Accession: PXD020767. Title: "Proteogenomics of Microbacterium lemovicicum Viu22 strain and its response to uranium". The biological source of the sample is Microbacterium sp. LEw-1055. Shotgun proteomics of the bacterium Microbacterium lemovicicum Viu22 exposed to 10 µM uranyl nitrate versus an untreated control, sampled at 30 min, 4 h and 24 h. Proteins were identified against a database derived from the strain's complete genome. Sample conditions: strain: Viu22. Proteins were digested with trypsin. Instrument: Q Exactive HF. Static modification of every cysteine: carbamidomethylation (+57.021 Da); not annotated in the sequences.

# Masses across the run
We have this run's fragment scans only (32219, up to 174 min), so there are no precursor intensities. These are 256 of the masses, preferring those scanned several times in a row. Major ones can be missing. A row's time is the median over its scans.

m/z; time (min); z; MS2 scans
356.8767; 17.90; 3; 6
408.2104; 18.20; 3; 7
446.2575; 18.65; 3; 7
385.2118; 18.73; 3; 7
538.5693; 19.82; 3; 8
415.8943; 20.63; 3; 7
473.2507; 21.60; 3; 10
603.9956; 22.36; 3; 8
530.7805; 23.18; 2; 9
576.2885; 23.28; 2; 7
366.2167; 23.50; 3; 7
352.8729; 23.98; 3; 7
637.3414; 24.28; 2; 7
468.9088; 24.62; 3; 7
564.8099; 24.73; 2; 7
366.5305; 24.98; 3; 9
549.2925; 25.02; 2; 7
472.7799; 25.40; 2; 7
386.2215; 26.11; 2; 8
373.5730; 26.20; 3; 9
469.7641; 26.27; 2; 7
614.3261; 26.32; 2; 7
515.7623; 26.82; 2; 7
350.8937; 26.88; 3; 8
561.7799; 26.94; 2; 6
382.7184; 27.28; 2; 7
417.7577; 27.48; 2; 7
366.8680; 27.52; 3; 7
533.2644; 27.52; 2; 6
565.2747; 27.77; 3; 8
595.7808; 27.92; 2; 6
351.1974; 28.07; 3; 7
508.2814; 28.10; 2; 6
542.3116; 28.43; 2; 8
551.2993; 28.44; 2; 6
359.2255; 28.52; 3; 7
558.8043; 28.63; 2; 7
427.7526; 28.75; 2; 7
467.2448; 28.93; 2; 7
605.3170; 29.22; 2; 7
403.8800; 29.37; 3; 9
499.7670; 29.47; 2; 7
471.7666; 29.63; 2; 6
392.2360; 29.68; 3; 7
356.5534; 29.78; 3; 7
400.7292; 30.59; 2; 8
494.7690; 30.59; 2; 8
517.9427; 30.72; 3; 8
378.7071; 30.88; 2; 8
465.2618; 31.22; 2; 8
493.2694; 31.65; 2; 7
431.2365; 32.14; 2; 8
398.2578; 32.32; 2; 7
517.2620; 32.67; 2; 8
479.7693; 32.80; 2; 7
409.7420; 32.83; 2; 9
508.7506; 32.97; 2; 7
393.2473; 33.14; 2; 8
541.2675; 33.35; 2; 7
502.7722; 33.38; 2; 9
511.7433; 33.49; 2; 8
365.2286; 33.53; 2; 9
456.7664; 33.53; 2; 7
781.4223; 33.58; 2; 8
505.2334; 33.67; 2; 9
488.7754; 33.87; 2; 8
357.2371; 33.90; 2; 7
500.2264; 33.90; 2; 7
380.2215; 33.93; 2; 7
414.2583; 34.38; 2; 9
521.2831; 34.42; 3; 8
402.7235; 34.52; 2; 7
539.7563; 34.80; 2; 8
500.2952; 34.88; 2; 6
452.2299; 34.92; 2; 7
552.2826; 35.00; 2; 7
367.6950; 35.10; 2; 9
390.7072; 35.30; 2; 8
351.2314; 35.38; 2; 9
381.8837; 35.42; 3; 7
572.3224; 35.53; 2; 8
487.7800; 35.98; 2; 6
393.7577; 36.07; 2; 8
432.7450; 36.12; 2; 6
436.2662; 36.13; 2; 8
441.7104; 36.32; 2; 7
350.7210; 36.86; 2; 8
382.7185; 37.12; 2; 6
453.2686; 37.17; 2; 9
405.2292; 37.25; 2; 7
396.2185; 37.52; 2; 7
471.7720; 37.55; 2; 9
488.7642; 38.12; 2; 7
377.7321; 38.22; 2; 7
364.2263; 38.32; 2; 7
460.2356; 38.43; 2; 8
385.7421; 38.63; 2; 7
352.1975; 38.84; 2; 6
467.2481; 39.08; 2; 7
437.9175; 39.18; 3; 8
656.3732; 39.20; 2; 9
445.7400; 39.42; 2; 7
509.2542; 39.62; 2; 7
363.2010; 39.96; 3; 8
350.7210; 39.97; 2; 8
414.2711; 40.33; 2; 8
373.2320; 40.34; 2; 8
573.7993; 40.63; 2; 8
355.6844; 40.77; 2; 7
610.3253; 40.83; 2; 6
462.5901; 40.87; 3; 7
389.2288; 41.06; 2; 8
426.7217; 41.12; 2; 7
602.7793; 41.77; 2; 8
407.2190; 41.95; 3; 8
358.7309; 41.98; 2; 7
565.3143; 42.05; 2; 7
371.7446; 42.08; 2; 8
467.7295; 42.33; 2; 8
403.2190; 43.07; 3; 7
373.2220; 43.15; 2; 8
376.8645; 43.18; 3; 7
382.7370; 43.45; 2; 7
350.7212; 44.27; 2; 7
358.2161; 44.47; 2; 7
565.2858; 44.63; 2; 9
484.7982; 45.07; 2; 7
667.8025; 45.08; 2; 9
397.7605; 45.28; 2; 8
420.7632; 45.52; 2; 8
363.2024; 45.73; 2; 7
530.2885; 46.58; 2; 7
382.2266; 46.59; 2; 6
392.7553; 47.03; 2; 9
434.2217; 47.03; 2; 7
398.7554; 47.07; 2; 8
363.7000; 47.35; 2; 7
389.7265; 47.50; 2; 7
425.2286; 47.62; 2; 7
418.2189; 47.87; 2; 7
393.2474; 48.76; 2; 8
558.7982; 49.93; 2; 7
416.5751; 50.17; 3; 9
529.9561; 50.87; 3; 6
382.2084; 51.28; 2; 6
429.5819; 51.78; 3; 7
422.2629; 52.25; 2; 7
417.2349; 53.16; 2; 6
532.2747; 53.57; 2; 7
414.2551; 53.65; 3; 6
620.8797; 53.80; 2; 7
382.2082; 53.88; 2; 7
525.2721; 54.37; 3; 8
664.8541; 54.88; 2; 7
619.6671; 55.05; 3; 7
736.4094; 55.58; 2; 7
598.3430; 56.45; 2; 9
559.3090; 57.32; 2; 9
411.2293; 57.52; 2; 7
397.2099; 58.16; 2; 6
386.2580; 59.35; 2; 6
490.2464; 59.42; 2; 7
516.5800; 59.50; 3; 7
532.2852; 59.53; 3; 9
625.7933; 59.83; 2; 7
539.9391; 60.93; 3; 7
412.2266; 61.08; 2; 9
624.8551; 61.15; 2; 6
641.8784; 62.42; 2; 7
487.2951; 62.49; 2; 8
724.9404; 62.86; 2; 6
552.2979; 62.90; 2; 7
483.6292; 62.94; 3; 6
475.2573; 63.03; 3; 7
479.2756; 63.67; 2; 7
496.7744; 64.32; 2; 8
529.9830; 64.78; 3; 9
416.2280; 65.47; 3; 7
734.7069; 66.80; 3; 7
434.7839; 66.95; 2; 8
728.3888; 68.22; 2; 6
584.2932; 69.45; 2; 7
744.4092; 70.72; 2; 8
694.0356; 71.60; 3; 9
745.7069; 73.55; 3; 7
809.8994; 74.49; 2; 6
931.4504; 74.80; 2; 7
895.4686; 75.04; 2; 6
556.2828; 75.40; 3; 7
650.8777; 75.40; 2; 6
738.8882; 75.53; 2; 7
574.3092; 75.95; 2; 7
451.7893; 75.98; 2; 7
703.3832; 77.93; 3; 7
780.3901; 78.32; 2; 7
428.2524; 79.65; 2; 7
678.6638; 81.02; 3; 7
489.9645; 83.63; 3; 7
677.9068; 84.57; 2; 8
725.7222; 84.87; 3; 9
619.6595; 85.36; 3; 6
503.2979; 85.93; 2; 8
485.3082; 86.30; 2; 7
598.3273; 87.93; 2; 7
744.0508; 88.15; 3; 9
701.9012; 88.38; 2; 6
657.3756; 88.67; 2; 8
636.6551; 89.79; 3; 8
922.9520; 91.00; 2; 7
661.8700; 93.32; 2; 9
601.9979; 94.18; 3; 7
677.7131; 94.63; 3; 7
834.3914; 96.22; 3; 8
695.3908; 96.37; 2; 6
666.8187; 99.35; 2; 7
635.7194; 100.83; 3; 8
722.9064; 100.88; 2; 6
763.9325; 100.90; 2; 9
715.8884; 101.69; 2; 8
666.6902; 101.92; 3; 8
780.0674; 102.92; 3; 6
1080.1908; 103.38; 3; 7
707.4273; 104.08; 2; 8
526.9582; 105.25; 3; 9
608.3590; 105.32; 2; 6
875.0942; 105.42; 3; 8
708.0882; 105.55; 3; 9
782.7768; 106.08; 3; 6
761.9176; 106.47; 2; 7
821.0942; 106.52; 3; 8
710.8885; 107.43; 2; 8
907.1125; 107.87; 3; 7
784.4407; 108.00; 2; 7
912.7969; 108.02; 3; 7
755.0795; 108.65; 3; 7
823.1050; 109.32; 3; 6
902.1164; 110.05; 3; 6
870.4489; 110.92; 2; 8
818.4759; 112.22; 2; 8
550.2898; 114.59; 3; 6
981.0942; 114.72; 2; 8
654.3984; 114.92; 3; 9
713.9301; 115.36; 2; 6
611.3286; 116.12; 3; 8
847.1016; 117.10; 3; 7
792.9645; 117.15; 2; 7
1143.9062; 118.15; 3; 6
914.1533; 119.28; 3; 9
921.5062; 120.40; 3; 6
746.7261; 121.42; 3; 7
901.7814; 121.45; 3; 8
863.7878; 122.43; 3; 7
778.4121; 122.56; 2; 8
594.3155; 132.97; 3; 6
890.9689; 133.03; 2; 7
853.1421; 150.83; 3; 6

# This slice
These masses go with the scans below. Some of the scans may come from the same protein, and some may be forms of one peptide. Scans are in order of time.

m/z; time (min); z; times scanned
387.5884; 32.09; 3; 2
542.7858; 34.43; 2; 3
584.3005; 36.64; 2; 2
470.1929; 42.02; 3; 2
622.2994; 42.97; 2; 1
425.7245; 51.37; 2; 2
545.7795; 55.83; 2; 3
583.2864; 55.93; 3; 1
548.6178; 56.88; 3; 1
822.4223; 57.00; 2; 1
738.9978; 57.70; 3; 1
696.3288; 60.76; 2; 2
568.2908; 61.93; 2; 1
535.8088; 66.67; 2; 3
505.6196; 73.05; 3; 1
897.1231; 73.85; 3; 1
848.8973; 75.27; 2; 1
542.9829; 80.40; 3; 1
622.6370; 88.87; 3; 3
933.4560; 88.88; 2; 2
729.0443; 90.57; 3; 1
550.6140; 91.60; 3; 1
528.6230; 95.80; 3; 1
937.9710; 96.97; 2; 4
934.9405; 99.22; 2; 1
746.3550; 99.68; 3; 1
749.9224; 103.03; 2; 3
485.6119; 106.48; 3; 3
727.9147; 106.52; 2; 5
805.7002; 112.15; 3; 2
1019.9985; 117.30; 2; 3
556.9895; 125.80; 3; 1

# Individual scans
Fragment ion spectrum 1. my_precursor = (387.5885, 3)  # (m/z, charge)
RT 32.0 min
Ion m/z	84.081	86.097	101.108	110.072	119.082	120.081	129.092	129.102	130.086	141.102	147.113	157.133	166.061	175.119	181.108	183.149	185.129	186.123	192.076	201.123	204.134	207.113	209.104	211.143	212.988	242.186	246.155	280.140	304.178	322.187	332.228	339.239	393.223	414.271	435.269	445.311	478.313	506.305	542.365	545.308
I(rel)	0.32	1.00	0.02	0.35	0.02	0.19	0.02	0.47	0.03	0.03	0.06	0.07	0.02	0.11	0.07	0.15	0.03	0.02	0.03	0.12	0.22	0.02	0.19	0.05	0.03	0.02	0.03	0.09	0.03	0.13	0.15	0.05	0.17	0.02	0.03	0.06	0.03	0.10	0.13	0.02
Candidate peptides:
- IAHAILPIKGK (confidence 50%)
- IAHALLPIKGK (confidence 50%)
The I/L forms fit the peaks equally well.
From: Glycerol transporter (MTE01_05330, A0A4Y3QJ92, Microbacterium testaceum)
Peak labels for the first candidate: K-NH3 immonium at 84.081; L/I immonium at 86.097; K immonium at 101.108; H immonium at 110.072; y1-H2O at 129.102; y1-NH3 at 130.086; y1 at 147.113; a2 at 157.133; int AH-CO at 181.108; int LP-CO at 183.149; b2 at 185.129; y2-H2O at 186.123; y2 at 204.134; int AH at 209.104; int LP at 211.143; int IK at 242.186; int AHA at 280.140; b3-H2O at 304.178; b3 at 322.187; y3 at 332.228; int PIK at 339.239; b4 at 393.223; int HAIL at 435.269; y4 at 445.311; a5 at 478.313; b5 at 506.305; y5 at 542.365

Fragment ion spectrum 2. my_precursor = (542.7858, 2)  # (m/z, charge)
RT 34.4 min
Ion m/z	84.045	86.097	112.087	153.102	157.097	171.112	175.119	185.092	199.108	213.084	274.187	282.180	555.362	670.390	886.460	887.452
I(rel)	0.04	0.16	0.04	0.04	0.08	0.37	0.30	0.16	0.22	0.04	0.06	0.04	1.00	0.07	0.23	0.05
Candidate peptides:
- TPSEDPALVR (confidence 99%)
Peak labels: E-H2O immonium at 84.045; L/I immonium at 86.097; R-NH3 immonium at 112.087; int PS-CO at 157.097; a2 at 171.112; y1 at 175.119; int PS at 185.092; b2 at 199.108; y2 at 274.187; int PAL at 282.180; y5 at 555.362; y6 at 670.390; y8 at 886.460

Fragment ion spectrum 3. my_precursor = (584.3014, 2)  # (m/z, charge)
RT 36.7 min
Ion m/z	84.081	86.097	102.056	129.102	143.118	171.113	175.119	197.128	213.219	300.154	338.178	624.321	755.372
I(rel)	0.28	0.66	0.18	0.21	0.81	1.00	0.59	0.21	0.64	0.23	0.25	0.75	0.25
Candidate peptides:
- GLEIMPHQSR (confidence 99%)
Peak labels: L/I immonium at 86.097; E immonium at 102.056; a2 at 143.118; b2 at 171.113; y1 at 175.119; b3 at 300.154; y5 at 624.321

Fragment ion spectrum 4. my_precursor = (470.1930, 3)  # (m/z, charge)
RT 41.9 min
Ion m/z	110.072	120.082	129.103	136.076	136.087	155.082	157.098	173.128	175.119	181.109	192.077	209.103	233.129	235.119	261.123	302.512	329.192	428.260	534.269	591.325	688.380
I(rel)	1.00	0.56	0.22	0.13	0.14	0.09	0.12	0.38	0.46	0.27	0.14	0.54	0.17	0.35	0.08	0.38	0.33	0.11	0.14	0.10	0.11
Candidate peptides: no reliable match

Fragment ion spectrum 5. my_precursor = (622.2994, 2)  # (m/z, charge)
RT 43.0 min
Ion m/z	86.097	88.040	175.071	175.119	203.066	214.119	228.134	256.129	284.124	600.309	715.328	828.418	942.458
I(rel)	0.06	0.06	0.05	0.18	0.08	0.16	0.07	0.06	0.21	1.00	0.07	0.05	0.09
Candidate peptides:
- DSVNLDPAQER (confidence 99%)
Peak labels: L/I immonium at 86.097; a1 at 88.040; a2 at 175.071; y1 at 175.119; b2 at 203.066; int VN at 214.119; int NL at 228.134; b3-H2O at 284.124; y5 at 600.309; y6 at 715.328; y7 at 828.418; y8 at 942.458

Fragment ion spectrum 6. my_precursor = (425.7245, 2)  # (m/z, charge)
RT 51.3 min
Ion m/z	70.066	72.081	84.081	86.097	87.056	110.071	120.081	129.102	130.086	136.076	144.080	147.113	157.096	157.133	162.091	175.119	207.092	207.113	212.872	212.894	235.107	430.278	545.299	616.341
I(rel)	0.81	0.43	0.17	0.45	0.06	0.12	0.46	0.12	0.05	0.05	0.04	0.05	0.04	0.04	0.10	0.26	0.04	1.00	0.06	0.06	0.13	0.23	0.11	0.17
Candidate peptides:
- SFADALAR (confidence 99%)
Peak labels: L/I immonium at 86.097; F immonium at 120.081; y1 at 175.119; a2 at 207.113; b2 at 235.107; y4 at 430.278; y5 at 545.299; y6 at 616.341

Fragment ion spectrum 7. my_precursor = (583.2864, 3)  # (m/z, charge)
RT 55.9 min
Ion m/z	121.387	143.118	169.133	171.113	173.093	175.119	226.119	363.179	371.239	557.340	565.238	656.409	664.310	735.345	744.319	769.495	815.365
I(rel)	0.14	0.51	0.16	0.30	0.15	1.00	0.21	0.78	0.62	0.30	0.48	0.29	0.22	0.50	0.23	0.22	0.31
Candidate peptides:
- TAYEHAAAVVAVSDGMR (confidence 99%)
Peak labels: int AV-CO at 143.118; int AV at 171.113; b2 at 173.093; y1 at 175.119; y3 at 363.179; y5 at 565.238; y6 at 664.310; y7 at 735.345; b8 at 815.365

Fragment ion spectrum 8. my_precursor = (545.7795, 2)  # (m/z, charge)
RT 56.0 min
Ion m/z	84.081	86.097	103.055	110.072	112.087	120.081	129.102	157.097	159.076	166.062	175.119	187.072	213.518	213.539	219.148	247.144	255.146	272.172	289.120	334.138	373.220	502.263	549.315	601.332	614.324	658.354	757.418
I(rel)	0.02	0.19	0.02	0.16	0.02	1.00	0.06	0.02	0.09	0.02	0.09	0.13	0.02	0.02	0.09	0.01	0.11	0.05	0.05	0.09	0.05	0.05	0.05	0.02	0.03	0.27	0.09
Candidate peptides:
- DAFVGVETPR (confidence 99%)
Peak labels: R-NH3 immonium at 112.087; F immonium at 120.081; int VG-CO at 129.102; int VG at 157.097; a2 at 159.076; y1 at 175.119; b2 at 187.072; int FV-CO at 219.148; int FV at 247.144; y2-NH3 at 255.146; y2 at 272.172; b3 at 334.138; y3 at 373.220; y4 at 502.263; y5 at 601.332; y6 at 658.354; y7 at 757.418

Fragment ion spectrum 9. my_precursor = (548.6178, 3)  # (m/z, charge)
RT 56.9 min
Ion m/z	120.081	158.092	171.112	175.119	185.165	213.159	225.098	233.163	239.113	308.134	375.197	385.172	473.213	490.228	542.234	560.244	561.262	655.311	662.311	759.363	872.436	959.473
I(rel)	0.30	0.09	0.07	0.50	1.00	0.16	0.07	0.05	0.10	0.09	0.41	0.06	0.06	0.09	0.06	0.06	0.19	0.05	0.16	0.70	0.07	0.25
Candidate peptides:
- VLFSTHSIPTADAER (confidence 99%)
From: Coproporphyrin III ferrochelatase (cpfC, A0A2T7WN91, Microbacterium testaceum)
Peak labels: F immonium at 120.081; y1-NH3 at 158.092; y1 at 175.119; a2 at 185.165; b2 at 213.159; int HS at 225.098; int TH at 239.113; y3 at 375.197; int PTAD at 385.172; int FSTH at 473.213; y4 at 490.228; y5 at 561.262; y6 at 662.311; y7 at 759.363; y8 at 872.436; y9 at 959.473

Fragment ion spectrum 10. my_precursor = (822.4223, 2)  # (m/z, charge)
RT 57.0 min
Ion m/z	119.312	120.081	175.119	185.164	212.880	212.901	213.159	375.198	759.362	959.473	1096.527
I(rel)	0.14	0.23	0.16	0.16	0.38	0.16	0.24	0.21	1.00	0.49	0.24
Same neutral mass as scan 9, in a different charge state and at about the same time. The peaks in common include scan 9's b2, y1, y3, y7 and y9.
Candidate peptides:
- VLFSTHSIPTADAER (confidence 90%)
From: Coproporphyrin III ferrochelatase (cpfC, A0A2T7WN91, Microbacterium testaceum)
Peak labels: F immonium at 120.081; y1 at 175.119; a2 at 185.164; b2 at 213.159; y3 at 375.198; y7 at 759.362; y9 at 959.473; y10 at 1096.527

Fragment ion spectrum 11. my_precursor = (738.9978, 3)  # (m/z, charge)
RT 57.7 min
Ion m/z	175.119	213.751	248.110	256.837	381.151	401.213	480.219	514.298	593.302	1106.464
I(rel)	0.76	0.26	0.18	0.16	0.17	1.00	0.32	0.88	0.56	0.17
Candidate peptides:
- HGADVLCVQECDTTDIPER (confidence 90%)
Peak labels: y1 at 175.119; b3-H2O at 248.110; b4 at 381.151; y3 at 401.213; b5 at 480.219; y4 at 514.298; b6 at 593.302

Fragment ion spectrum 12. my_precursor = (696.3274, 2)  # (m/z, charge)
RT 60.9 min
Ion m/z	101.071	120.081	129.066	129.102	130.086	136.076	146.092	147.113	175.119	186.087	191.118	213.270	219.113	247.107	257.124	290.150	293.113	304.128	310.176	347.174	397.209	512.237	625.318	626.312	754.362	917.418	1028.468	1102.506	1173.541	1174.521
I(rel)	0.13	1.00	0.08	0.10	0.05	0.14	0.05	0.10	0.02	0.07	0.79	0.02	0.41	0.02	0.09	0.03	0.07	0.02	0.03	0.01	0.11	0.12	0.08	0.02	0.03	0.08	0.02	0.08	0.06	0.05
Candidate peptides:
- AFAGQYEIDSYK (confidence 99%)
Peak labels: Q immonium at 101.071; F immonium at 120.081; int AG at 129.066; y1-H2O at 129.102; y1-NH3 at 130.086; Y immonium at 136.076; y1 at 147.113; int GQ at 186.087; a2 at 191.118; b2 at 219.113; int AGQ at 257.124; b3 at 290.150; int YE at 293.113; y2 at 310.176; b4 at 347.174; y3 at 397.209; y4 at 512.237; y5 at 625.318; y6 at 754.362; y7 at 917.418; y8-NH3 at 1028.468; y9 at 1102.506; y10 at 1173.541

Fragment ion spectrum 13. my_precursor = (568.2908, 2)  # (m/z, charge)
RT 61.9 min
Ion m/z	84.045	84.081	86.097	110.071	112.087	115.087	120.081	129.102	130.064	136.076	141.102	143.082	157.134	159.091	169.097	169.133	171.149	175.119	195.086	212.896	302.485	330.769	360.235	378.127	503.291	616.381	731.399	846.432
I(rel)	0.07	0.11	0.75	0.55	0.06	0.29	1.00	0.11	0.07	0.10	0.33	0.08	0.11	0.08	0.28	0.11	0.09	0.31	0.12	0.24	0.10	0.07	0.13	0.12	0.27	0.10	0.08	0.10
Candidate peptides:
- AAFDDLGATVR (confidence 99%)
Peak labels: L/I immonium at 86.097; R-NH3 immonium at 112.087; a2 at 115.087; F immonium at 120.081; b2 at 143.082; y1 at 175.119; int FDD at 378.127; y5 at 503.291; y6 at 616.381; y7 at 731.399; y8 at 846.432

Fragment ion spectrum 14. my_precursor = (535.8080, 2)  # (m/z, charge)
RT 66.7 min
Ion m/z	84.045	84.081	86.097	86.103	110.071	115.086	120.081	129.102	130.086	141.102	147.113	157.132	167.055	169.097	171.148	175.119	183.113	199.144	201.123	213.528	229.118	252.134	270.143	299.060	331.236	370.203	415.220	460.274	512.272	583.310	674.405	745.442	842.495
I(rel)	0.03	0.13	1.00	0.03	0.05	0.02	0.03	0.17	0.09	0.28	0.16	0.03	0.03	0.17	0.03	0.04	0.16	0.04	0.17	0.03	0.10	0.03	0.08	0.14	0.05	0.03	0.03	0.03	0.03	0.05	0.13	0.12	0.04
Candidate peptides:
- IDPATIEALK (confidence 99%)
From: Fasciclin domain-containing protein (NMQ05_13800, A0ACD4B3F6, Microbacterium maritypicum)
Peak labels: E-H2O immonium at 84.045; K-NH3 immonium at 84.081; L/I immonium at 86.097; y1-H2O at 129.102; y1-NH3 at 130.086; int PA-CO at 141.102; y1 at 147.113; int PA at 169.097; a2 at 201.123; b2 at 229.118; int PAT-H2O at 252.134; int PAT at 270.143; y3 at 331.236; int ATIE at 415.220; y4 at 460.274; int PATIE at 512.272; int PATIEA at 583.310; y6 at 674.405; y7 at 745.442; y8 at 842.495

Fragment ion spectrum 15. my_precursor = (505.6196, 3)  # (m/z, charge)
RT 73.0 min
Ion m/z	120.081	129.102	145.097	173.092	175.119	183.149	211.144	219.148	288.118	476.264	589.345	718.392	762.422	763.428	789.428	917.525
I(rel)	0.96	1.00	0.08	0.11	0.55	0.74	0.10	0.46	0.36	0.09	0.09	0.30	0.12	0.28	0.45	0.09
Candidate peptides:
- PLTADVKAELMAVR isolated at M+1 (confidence 99%)
Peak labels: int TA-CO at 145.097; int TA at 173.092; y1 at 175.119; a2 at 183.149; b2 at 211.144; int TAD at 288.118; y4 at 476.264; y5 at 589.345; y6 at 718.392; y7 at 789.428; y8 at 917.525

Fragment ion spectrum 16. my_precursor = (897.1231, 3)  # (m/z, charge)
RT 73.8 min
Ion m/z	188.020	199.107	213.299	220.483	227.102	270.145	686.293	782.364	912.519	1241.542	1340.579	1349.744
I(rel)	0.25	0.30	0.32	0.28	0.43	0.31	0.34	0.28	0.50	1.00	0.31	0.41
Candidate peptides:
- RMPDADIESPEVPAPTAPAVENAAIK (confidence 60%)
Peak labels: int PT at 199.107; int PE at 227.102; int APT at 270.145; b6 at 686.293; b7-NH3 at 782.364; y9 at 912.519; b11 at 1241.542; y14 at 1349.744

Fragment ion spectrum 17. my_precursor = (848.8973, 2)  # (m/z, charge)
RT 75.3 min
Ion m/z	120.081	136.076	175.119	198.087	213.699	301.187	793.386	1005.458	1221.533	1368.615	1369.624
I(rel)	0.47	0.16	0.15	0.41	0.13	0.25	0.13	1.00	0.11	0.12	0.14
Candidate peptides:
- GTGLFTDPDASETMVR (confidence 90%)
From: a variant or close relative of SAM-dependent methyltransferase (NS220_00615, A0A147F1S0, Microbacterium testaceum)
Peak labels: F immonium at 120.081; y1 at 175.119; b3-H2O at 198.087; y7 at 793.386; y9 at 1005.458; y11 at 1221.533; y12 at 1368.615; y12 M+1 at 1369.624

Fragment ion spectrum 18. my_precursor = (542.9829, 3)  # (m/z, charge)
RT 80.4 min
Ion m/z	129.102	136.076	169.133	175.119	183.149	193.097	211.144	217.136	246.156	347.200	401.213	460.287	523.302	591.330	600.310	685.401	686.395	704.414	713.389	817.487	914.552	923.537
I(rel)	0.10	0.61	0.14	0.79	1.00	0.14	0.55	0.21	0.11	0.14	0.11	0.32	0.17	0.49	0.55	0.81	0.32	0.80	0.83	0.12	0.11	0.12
Candidate peptides:
- VRAESGIPIIMLTAR (confidence 99%)
From: DNA-binding response regulator MtrA (NS220_09215, A0A147EX11, Microbacterium testaceum)
Peak labels: y1 at 175.119; int IP-CO at 183.149; int IP at 211.144; y2 at 246.156; y3 at 347.200; y4 at 460.287; y5 at 591.330; b6 at 600.310; a7 at 685.401; y13²⁺ at 686.395; y6 at 704.414; b7 at 713.389; y7 at 817.487; y8 at 914.552; b9 at 923.537

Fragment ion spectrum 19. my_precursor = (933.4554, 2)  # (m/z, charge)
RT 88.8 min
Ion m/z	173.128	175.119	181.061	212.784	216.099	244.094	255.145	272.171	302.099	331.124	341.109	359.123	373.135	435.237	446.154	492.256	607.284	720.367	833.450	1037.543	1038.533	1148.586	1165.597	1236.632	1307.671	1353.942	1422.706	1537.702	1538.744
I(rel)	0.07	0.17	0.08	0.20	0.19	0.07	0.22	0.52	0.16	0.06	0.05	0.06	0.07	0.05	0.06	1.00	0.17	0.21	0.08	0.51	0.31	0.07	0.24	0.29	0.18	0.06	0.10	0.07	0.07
Candidate peptides:
- LSQDDAAQGFLLDGYPR (confidence 99%)
Peak labels: a2 at 173.128; y1 at 175.119; int SQ at 216.099; int QD at 244.094; y2-NH3 at 255.145; y2 at 272.171; int DDA at 302.099; int SQD at 331.124; int DDAA at 373.135; y3 at 435.237; int SQDD at 446.154; y4 at 492.256; y5 at 607.284; y6 at 720.367; y7 at 833.450; y9 at 1037.543; y10-NH3 at 1148.586; y10 at 1165.597; y11 at 1236.632; y12 at 1307.671; y13 at 1422.706; y14 at 1537.702

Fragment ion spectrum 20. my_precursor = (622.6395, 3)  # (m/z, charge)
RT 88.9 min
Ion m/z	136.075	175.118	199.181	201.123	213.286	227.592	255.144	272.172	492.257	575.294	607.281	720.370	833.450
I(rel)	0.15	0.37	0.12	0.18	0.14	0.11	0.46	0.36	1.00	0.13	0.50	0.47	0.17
The same neutral mass as scan 19, at another charge and at about the same time. Recurring here: that scan's y1, y2, y4, y5, y6 and y7.
Candidate peptides:
- LSQDDAAQGFLLDGYPR (confidence 90%)
Peak labels: Y immonium at 136.075; y1 at 175.118; b2 at 201.123; y2-NH3 at 255.144; y2 at 272.172; y4 at 492.257; y5 at 607.281; y6 at 720.370; y7 at 833.450

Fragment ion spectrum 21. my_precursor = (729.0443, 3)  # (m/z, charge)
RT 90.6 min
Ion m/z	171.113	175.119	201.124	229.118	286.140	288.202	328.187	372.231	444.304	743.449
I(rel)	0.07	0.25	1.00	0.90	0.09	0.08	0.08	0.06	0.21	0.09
Candidate peptides:
- VEVADLGQEESVADLADRLR (confidence 90%)
Peak labels: int VA at 171.113; y1 at 175.119; a2 at 201.124; b2 at 229.118; int VAD at 286.140; y2 at 288.202; b3 at 328.187; y6²⁺ at 372.231; y3 at 444.304; y6 at 743.449

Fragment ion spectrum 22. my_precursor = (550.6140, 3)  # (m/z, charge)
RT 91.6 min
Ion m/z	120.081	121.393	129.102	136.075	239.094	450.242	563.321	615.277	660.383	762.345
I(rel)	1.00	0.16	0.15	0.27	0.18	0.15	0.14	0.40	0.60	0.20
Candidate peptides:
- RVDDEFLDPLQFR (confidence 90%)
Peak labels: b2-NH3²⁺ at 120.081; y3 at 450.242; y4 at 563.321; b5 at 615.277; y5 at 660.383; b6 at 762.345

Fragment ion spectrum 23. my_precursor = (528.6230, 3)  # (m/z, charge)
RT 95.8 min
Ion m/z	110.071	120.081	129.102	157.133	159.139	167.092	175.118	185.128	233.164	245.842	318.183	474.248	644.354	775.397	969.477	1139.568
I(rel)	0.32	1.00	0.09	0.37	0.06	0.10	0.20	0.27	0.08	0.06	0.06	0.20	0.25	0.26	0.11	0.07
Candidate peptides:
- IAFLGLGHMGLPMAR (confidence 99%)
Peak labels: H immonium at 110.071; F immonium at 120.081; a2 at 157.133; y1 at 175.118; b2 at 185.128; int FLG at 318.183; y4 at 474.248; y6 at 644.354; y7 at 775.397; y9 at 969.477; y11 at 1139.568

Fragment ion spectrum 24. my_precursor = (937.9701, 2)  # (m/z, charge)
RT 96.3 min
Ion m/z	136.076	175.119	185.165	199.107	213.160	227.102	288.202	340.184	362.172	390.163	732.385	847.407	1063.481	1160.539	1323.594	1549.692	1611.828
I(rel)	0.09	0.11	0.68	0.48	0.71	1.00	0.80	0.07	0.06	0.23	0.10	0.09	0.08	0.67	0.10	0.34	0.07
Candidate peptides:
- VLLPEYPTDDLESDLR (confidence 99%)
Peak labels: Y immonium at 136.076; y1 at 175.119; a2 at 185.165; int PT at 199.107; b2 at 213.160; int PE at 227.102; y2 at 288.202; int LPE at 340.184; int PEY at 390.163; y6 at 732.385; y7 at 847.407; y9 at 1063.481; y10 at 1160.539; y11 at 1323.594; y13 at 1549.692

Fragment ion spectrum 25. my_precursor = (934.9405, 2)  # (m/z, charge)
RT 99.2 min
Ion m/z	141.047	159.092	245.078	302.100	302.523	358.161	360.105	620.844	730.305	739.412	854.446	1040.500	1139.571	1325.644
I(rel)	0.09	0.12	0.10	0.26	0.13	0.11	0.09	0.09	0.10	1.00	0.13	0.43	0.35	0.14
Candidate peptides:
- ADDELWVADDPLRAPDA (confidence 90%)
From: DNA helicase (MTE01_18790, A0A4Y3QL29, Microbacterium testaceum)
Peak labels: W immonium at 159.092; int DE at 245.078; b3 at 302.100; int DEL at 358.161; int DDE at 360.105; b6 at 730.305; y7 at 739.412; y8 at 854.446; y10 at 1040.500; y11 at 1139.571; y12 at 1325.644

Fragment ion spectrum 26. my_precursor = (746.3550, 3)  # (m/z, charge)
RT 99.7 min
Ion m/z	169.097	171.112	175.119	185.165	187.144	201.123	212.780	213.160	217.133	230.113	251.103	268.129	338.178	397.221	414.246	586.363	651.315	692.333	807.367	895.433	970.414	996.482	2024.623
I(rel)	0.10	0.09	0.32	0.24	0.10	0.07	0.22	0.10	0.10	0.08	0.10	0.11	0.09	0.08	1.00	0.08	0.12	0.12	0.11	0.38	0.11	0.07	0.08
Candidate peptides:
- LGYDSFVTPSTVYDYDPAAR (confidence 90%)
Peak labels: int PA at 169.097; b2 at 171.112; y1 at 175.119; int VT at 201.123; y4-NH3 at 397.221; y4 at 414.246; y6 at 692.333; y7 at 807.367; y8 at 970.414

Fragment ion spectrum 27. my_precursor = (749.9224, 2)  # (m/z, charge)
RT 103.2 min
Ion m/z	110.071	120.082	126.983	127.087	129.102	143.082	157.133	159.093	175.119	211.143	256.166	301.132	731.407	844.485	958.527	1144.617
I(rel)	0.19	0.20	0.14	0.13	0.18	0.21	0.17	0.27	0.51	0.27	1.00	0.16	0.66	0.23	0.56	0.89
Candidate peptides:
- AALVWNIATAELAR (confidence 99%)
Peak labels: b2 at 143.082; W immonium at 159.093; y1 at 175.119; b3 at 256.166; int WN at 301.132; y7 at 731.407; y8 at 844.485; y9 at 958.527; y10 at 1144.617

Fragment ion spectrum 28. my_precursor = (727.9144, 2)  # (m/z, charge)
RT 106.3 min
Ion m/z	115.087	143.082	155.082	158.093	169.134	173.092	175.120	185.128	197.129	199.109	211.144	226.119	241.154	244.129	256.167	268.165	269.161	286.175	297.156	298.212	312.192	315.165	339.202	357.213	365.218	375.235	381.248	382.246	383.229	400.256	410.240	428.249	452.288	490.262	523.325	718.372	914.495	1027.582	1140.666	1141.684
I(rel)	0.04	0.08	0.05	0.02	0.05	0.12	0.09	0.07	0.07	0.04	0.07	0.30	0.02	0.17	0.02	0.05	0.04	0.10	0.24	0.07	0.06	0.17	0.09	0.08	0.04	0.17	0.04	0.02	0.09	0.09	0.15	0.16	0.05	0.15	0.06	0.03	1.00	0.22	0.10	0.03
Candidate peptides:
- AATALLPVLDDLSR (confidence 99%)
Peak labels: a2 at 115.087; b2 at 143.082; int AT-H2O at 155.082; y1-NH3 at 158.093; int PV-CO at 169.134; int AT at 173.092; y1 at 175.120; int AL at 185.128; int PV at 197.129; int LP at 211.144; b3-H2O at 226.119; b3 at 244.129; int TAL-H2O at 268.165; int TAL at 286.175; b4-H2O at 297.156; int ALL at 298.212; b4 at 315.165; int ATAL at 357.213; y3 at 375.235; a5 at 400.256; b5-H2O at 410.240; b5 at 428.249; y4 at 490.262; b6-H2O at 523.325; y6 at 718.372; y8 at 914.495; y9 at 1027.582; y10 at 1140.666

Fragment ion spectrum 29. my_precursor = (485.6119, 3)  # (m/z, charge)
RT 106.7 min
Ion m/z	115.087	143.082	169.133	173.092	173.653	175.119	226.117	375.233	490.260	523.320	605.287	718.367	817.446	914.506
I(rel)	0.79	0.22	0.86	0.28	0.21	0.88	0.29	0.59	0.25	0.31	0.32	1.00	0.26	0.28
Same neutral mass as scan 28, in a different charge state and at about the same time. Shared peaks include that scan's b2, y1, y3, y4, y6 and y8.
Candidate peptides:
- AATALLPVLDDLSR (confidence 99%)
Peak labels: a2 at 115.087; b2 at 143.082; int AT at 173.092; y1 at 175.119; b3-H2O at 226.117; y3 at 375.233; y4 at 490.260; b6-H2O at 523.320; y5 at 605.287; y6 at 718.367; y7 at 817.446; y8 at 914.506

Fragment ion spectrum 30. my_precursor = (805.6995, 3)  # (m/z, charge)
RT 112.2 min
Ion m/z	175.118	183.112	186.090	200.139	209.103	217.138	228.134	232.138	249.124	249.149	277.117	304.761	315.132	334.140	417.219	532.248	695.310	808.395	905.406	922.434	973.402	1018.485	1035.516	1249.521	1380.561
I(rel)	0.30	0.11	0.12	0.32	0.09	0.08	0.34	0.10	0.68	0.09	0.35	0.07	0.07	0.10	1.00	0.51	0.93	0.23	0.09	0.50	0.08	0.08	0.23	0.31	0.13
Candidate peptides:
- FEGMDYHALNAMLNLYDANGR (confidence 99%)
Peak labels: y1 at 175.118; int LN-CO at 200.139; int HA at 209.103; int LN at 228.134; y2 at 232.138; a2 at 249.124; b2 at 277.117; b3 at 334.140; y4 at 417.219; y5 at 532.248; y6 at 695.310; y7 at 808.395; y8-NH3 at 905.406; y8 at 922.434; y9-NH3 at 1018.485; y9 at 1035.516; b11 at 1249.521; b12 at 1380.561

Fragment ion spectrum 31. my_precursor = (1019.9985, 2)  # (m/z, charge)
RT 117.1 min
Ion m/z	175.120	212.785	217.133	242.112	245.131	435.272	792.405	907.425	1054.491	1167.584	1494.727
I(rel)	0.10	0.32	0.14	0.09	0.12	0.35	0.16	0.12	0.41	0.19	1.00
Candidate peptides:
- VGSGPFPTELFDANGDFLR (confidence 90%)
Peak labels: y1 at 175.120; int PF-CO at 217.133; int PF at 245.131; y3 at 435.272; y7 at 792.405; y8 at 907.425; y9 at 1054.491; y10 at 1167.584; y13 at 1494.727

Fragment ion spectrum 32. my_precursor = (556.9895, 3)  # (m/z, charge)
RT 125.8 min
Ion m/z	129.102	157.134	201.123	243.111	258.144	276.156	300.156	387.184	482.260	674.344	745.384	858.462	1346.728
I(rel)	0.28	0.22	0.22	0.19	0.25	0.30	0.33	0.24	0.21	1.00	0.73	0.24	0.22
Candidate peptides:
- VSLADLIVLAGNAGVEK (confidence 90%)
Peak labels: y1-H2O at 129.102; int SL at 201.123; int AGN at 243.111; y2-H2O at 258.144; y2 at 276.156; y6-H2O²⁺ at 300.156; int SLAD at 387.184; y7 at 674.344; y8 at 745.384; y9 at 858.462

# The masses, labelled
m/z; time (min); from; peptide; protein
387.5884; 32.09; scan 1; IAHAILPIKGK (I or L uncertain); Glycerol transporter (A0A4Y3QJ92)
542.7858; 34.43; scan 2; TPSEDPALVR; -
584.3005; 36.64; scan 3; GLEIMPHQSR; -
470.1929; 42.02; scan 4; no label; -
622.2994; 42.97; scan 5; DSVNLDPAQER; -
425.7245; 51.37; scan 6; SFADALAR; -
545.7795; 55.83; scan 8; DAFVGVETPR; -
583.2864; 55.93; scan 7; TAYEHAAAVVAVSDGMR; -
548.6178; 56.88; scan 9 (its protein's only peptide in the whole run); VLFSTHSIPTADAER; cpfC (rests on one peptide)
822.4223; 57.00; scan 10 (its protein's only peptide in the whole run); VLFSTHSIPTADAER; cpfC (rests on one peptide)
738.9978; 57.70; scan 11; HGADVLCVQECDTTDIPER; -
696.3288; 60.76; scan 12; AFAGQYEIDSYK; -
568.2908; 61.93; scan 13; AAFDDLGATVR; -
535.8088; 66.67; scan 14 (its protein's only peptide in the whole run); IDPATIEALK; Fasciclin domain-containing protein (A0ACD4B3F6) (rests on one peptide)
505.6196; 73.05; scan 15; PLTADVKAELMAVR isolated at M+1; -
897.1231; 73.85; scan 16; RMPDADIESPEVPAPTAPAVENAAIK (uncertain); -
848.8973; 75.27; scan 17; GTGLFTDPDASETMVR; a variant or close relative of SAM-dependent methyltransferase (A0A147F1S0)
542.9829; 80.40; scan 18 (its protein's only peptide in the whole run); VRAESGIPIIMLTAR; DNA-binding response regulator MtrA (A0A147EX11) (rests on one peptide)
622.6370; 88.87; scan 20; LSQDDAAQGFLLDGYPR; -
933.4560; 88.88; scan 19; LSQDDAAQGFLLDGYPR; -
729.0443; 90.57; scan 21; VEVADLGQEESVADLADRLR; -
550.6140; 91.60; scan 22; RVDDEFLDPLQFR; -
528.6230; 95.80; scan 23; IAFLGLGHMGLPMAR; -
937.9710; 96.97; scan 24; VLLPEYPTDDLESDLR; -
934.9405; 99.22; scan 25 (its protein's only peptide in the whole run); ADDELWVADDPLRAPDA; DNA helicase (A0A4Y3QL29) (rests on one peptide)
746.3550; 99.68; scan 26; LGYDSFVTPSTVYDYDPAAR; -
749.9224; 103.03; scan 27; AALVWNIATAELAR; -
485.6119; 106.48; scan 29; AATALLPVLDDLSR; -
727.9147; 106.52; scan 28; AATALLPVLDDLSR; -
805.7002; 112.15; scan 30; FEGMDYHALNAMLNLYDANGR; -
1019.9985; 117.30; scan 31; VGSGPFPTELFDANGDFLR; -
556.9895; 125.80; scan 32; VSLADLIVLAGNAGVEK; -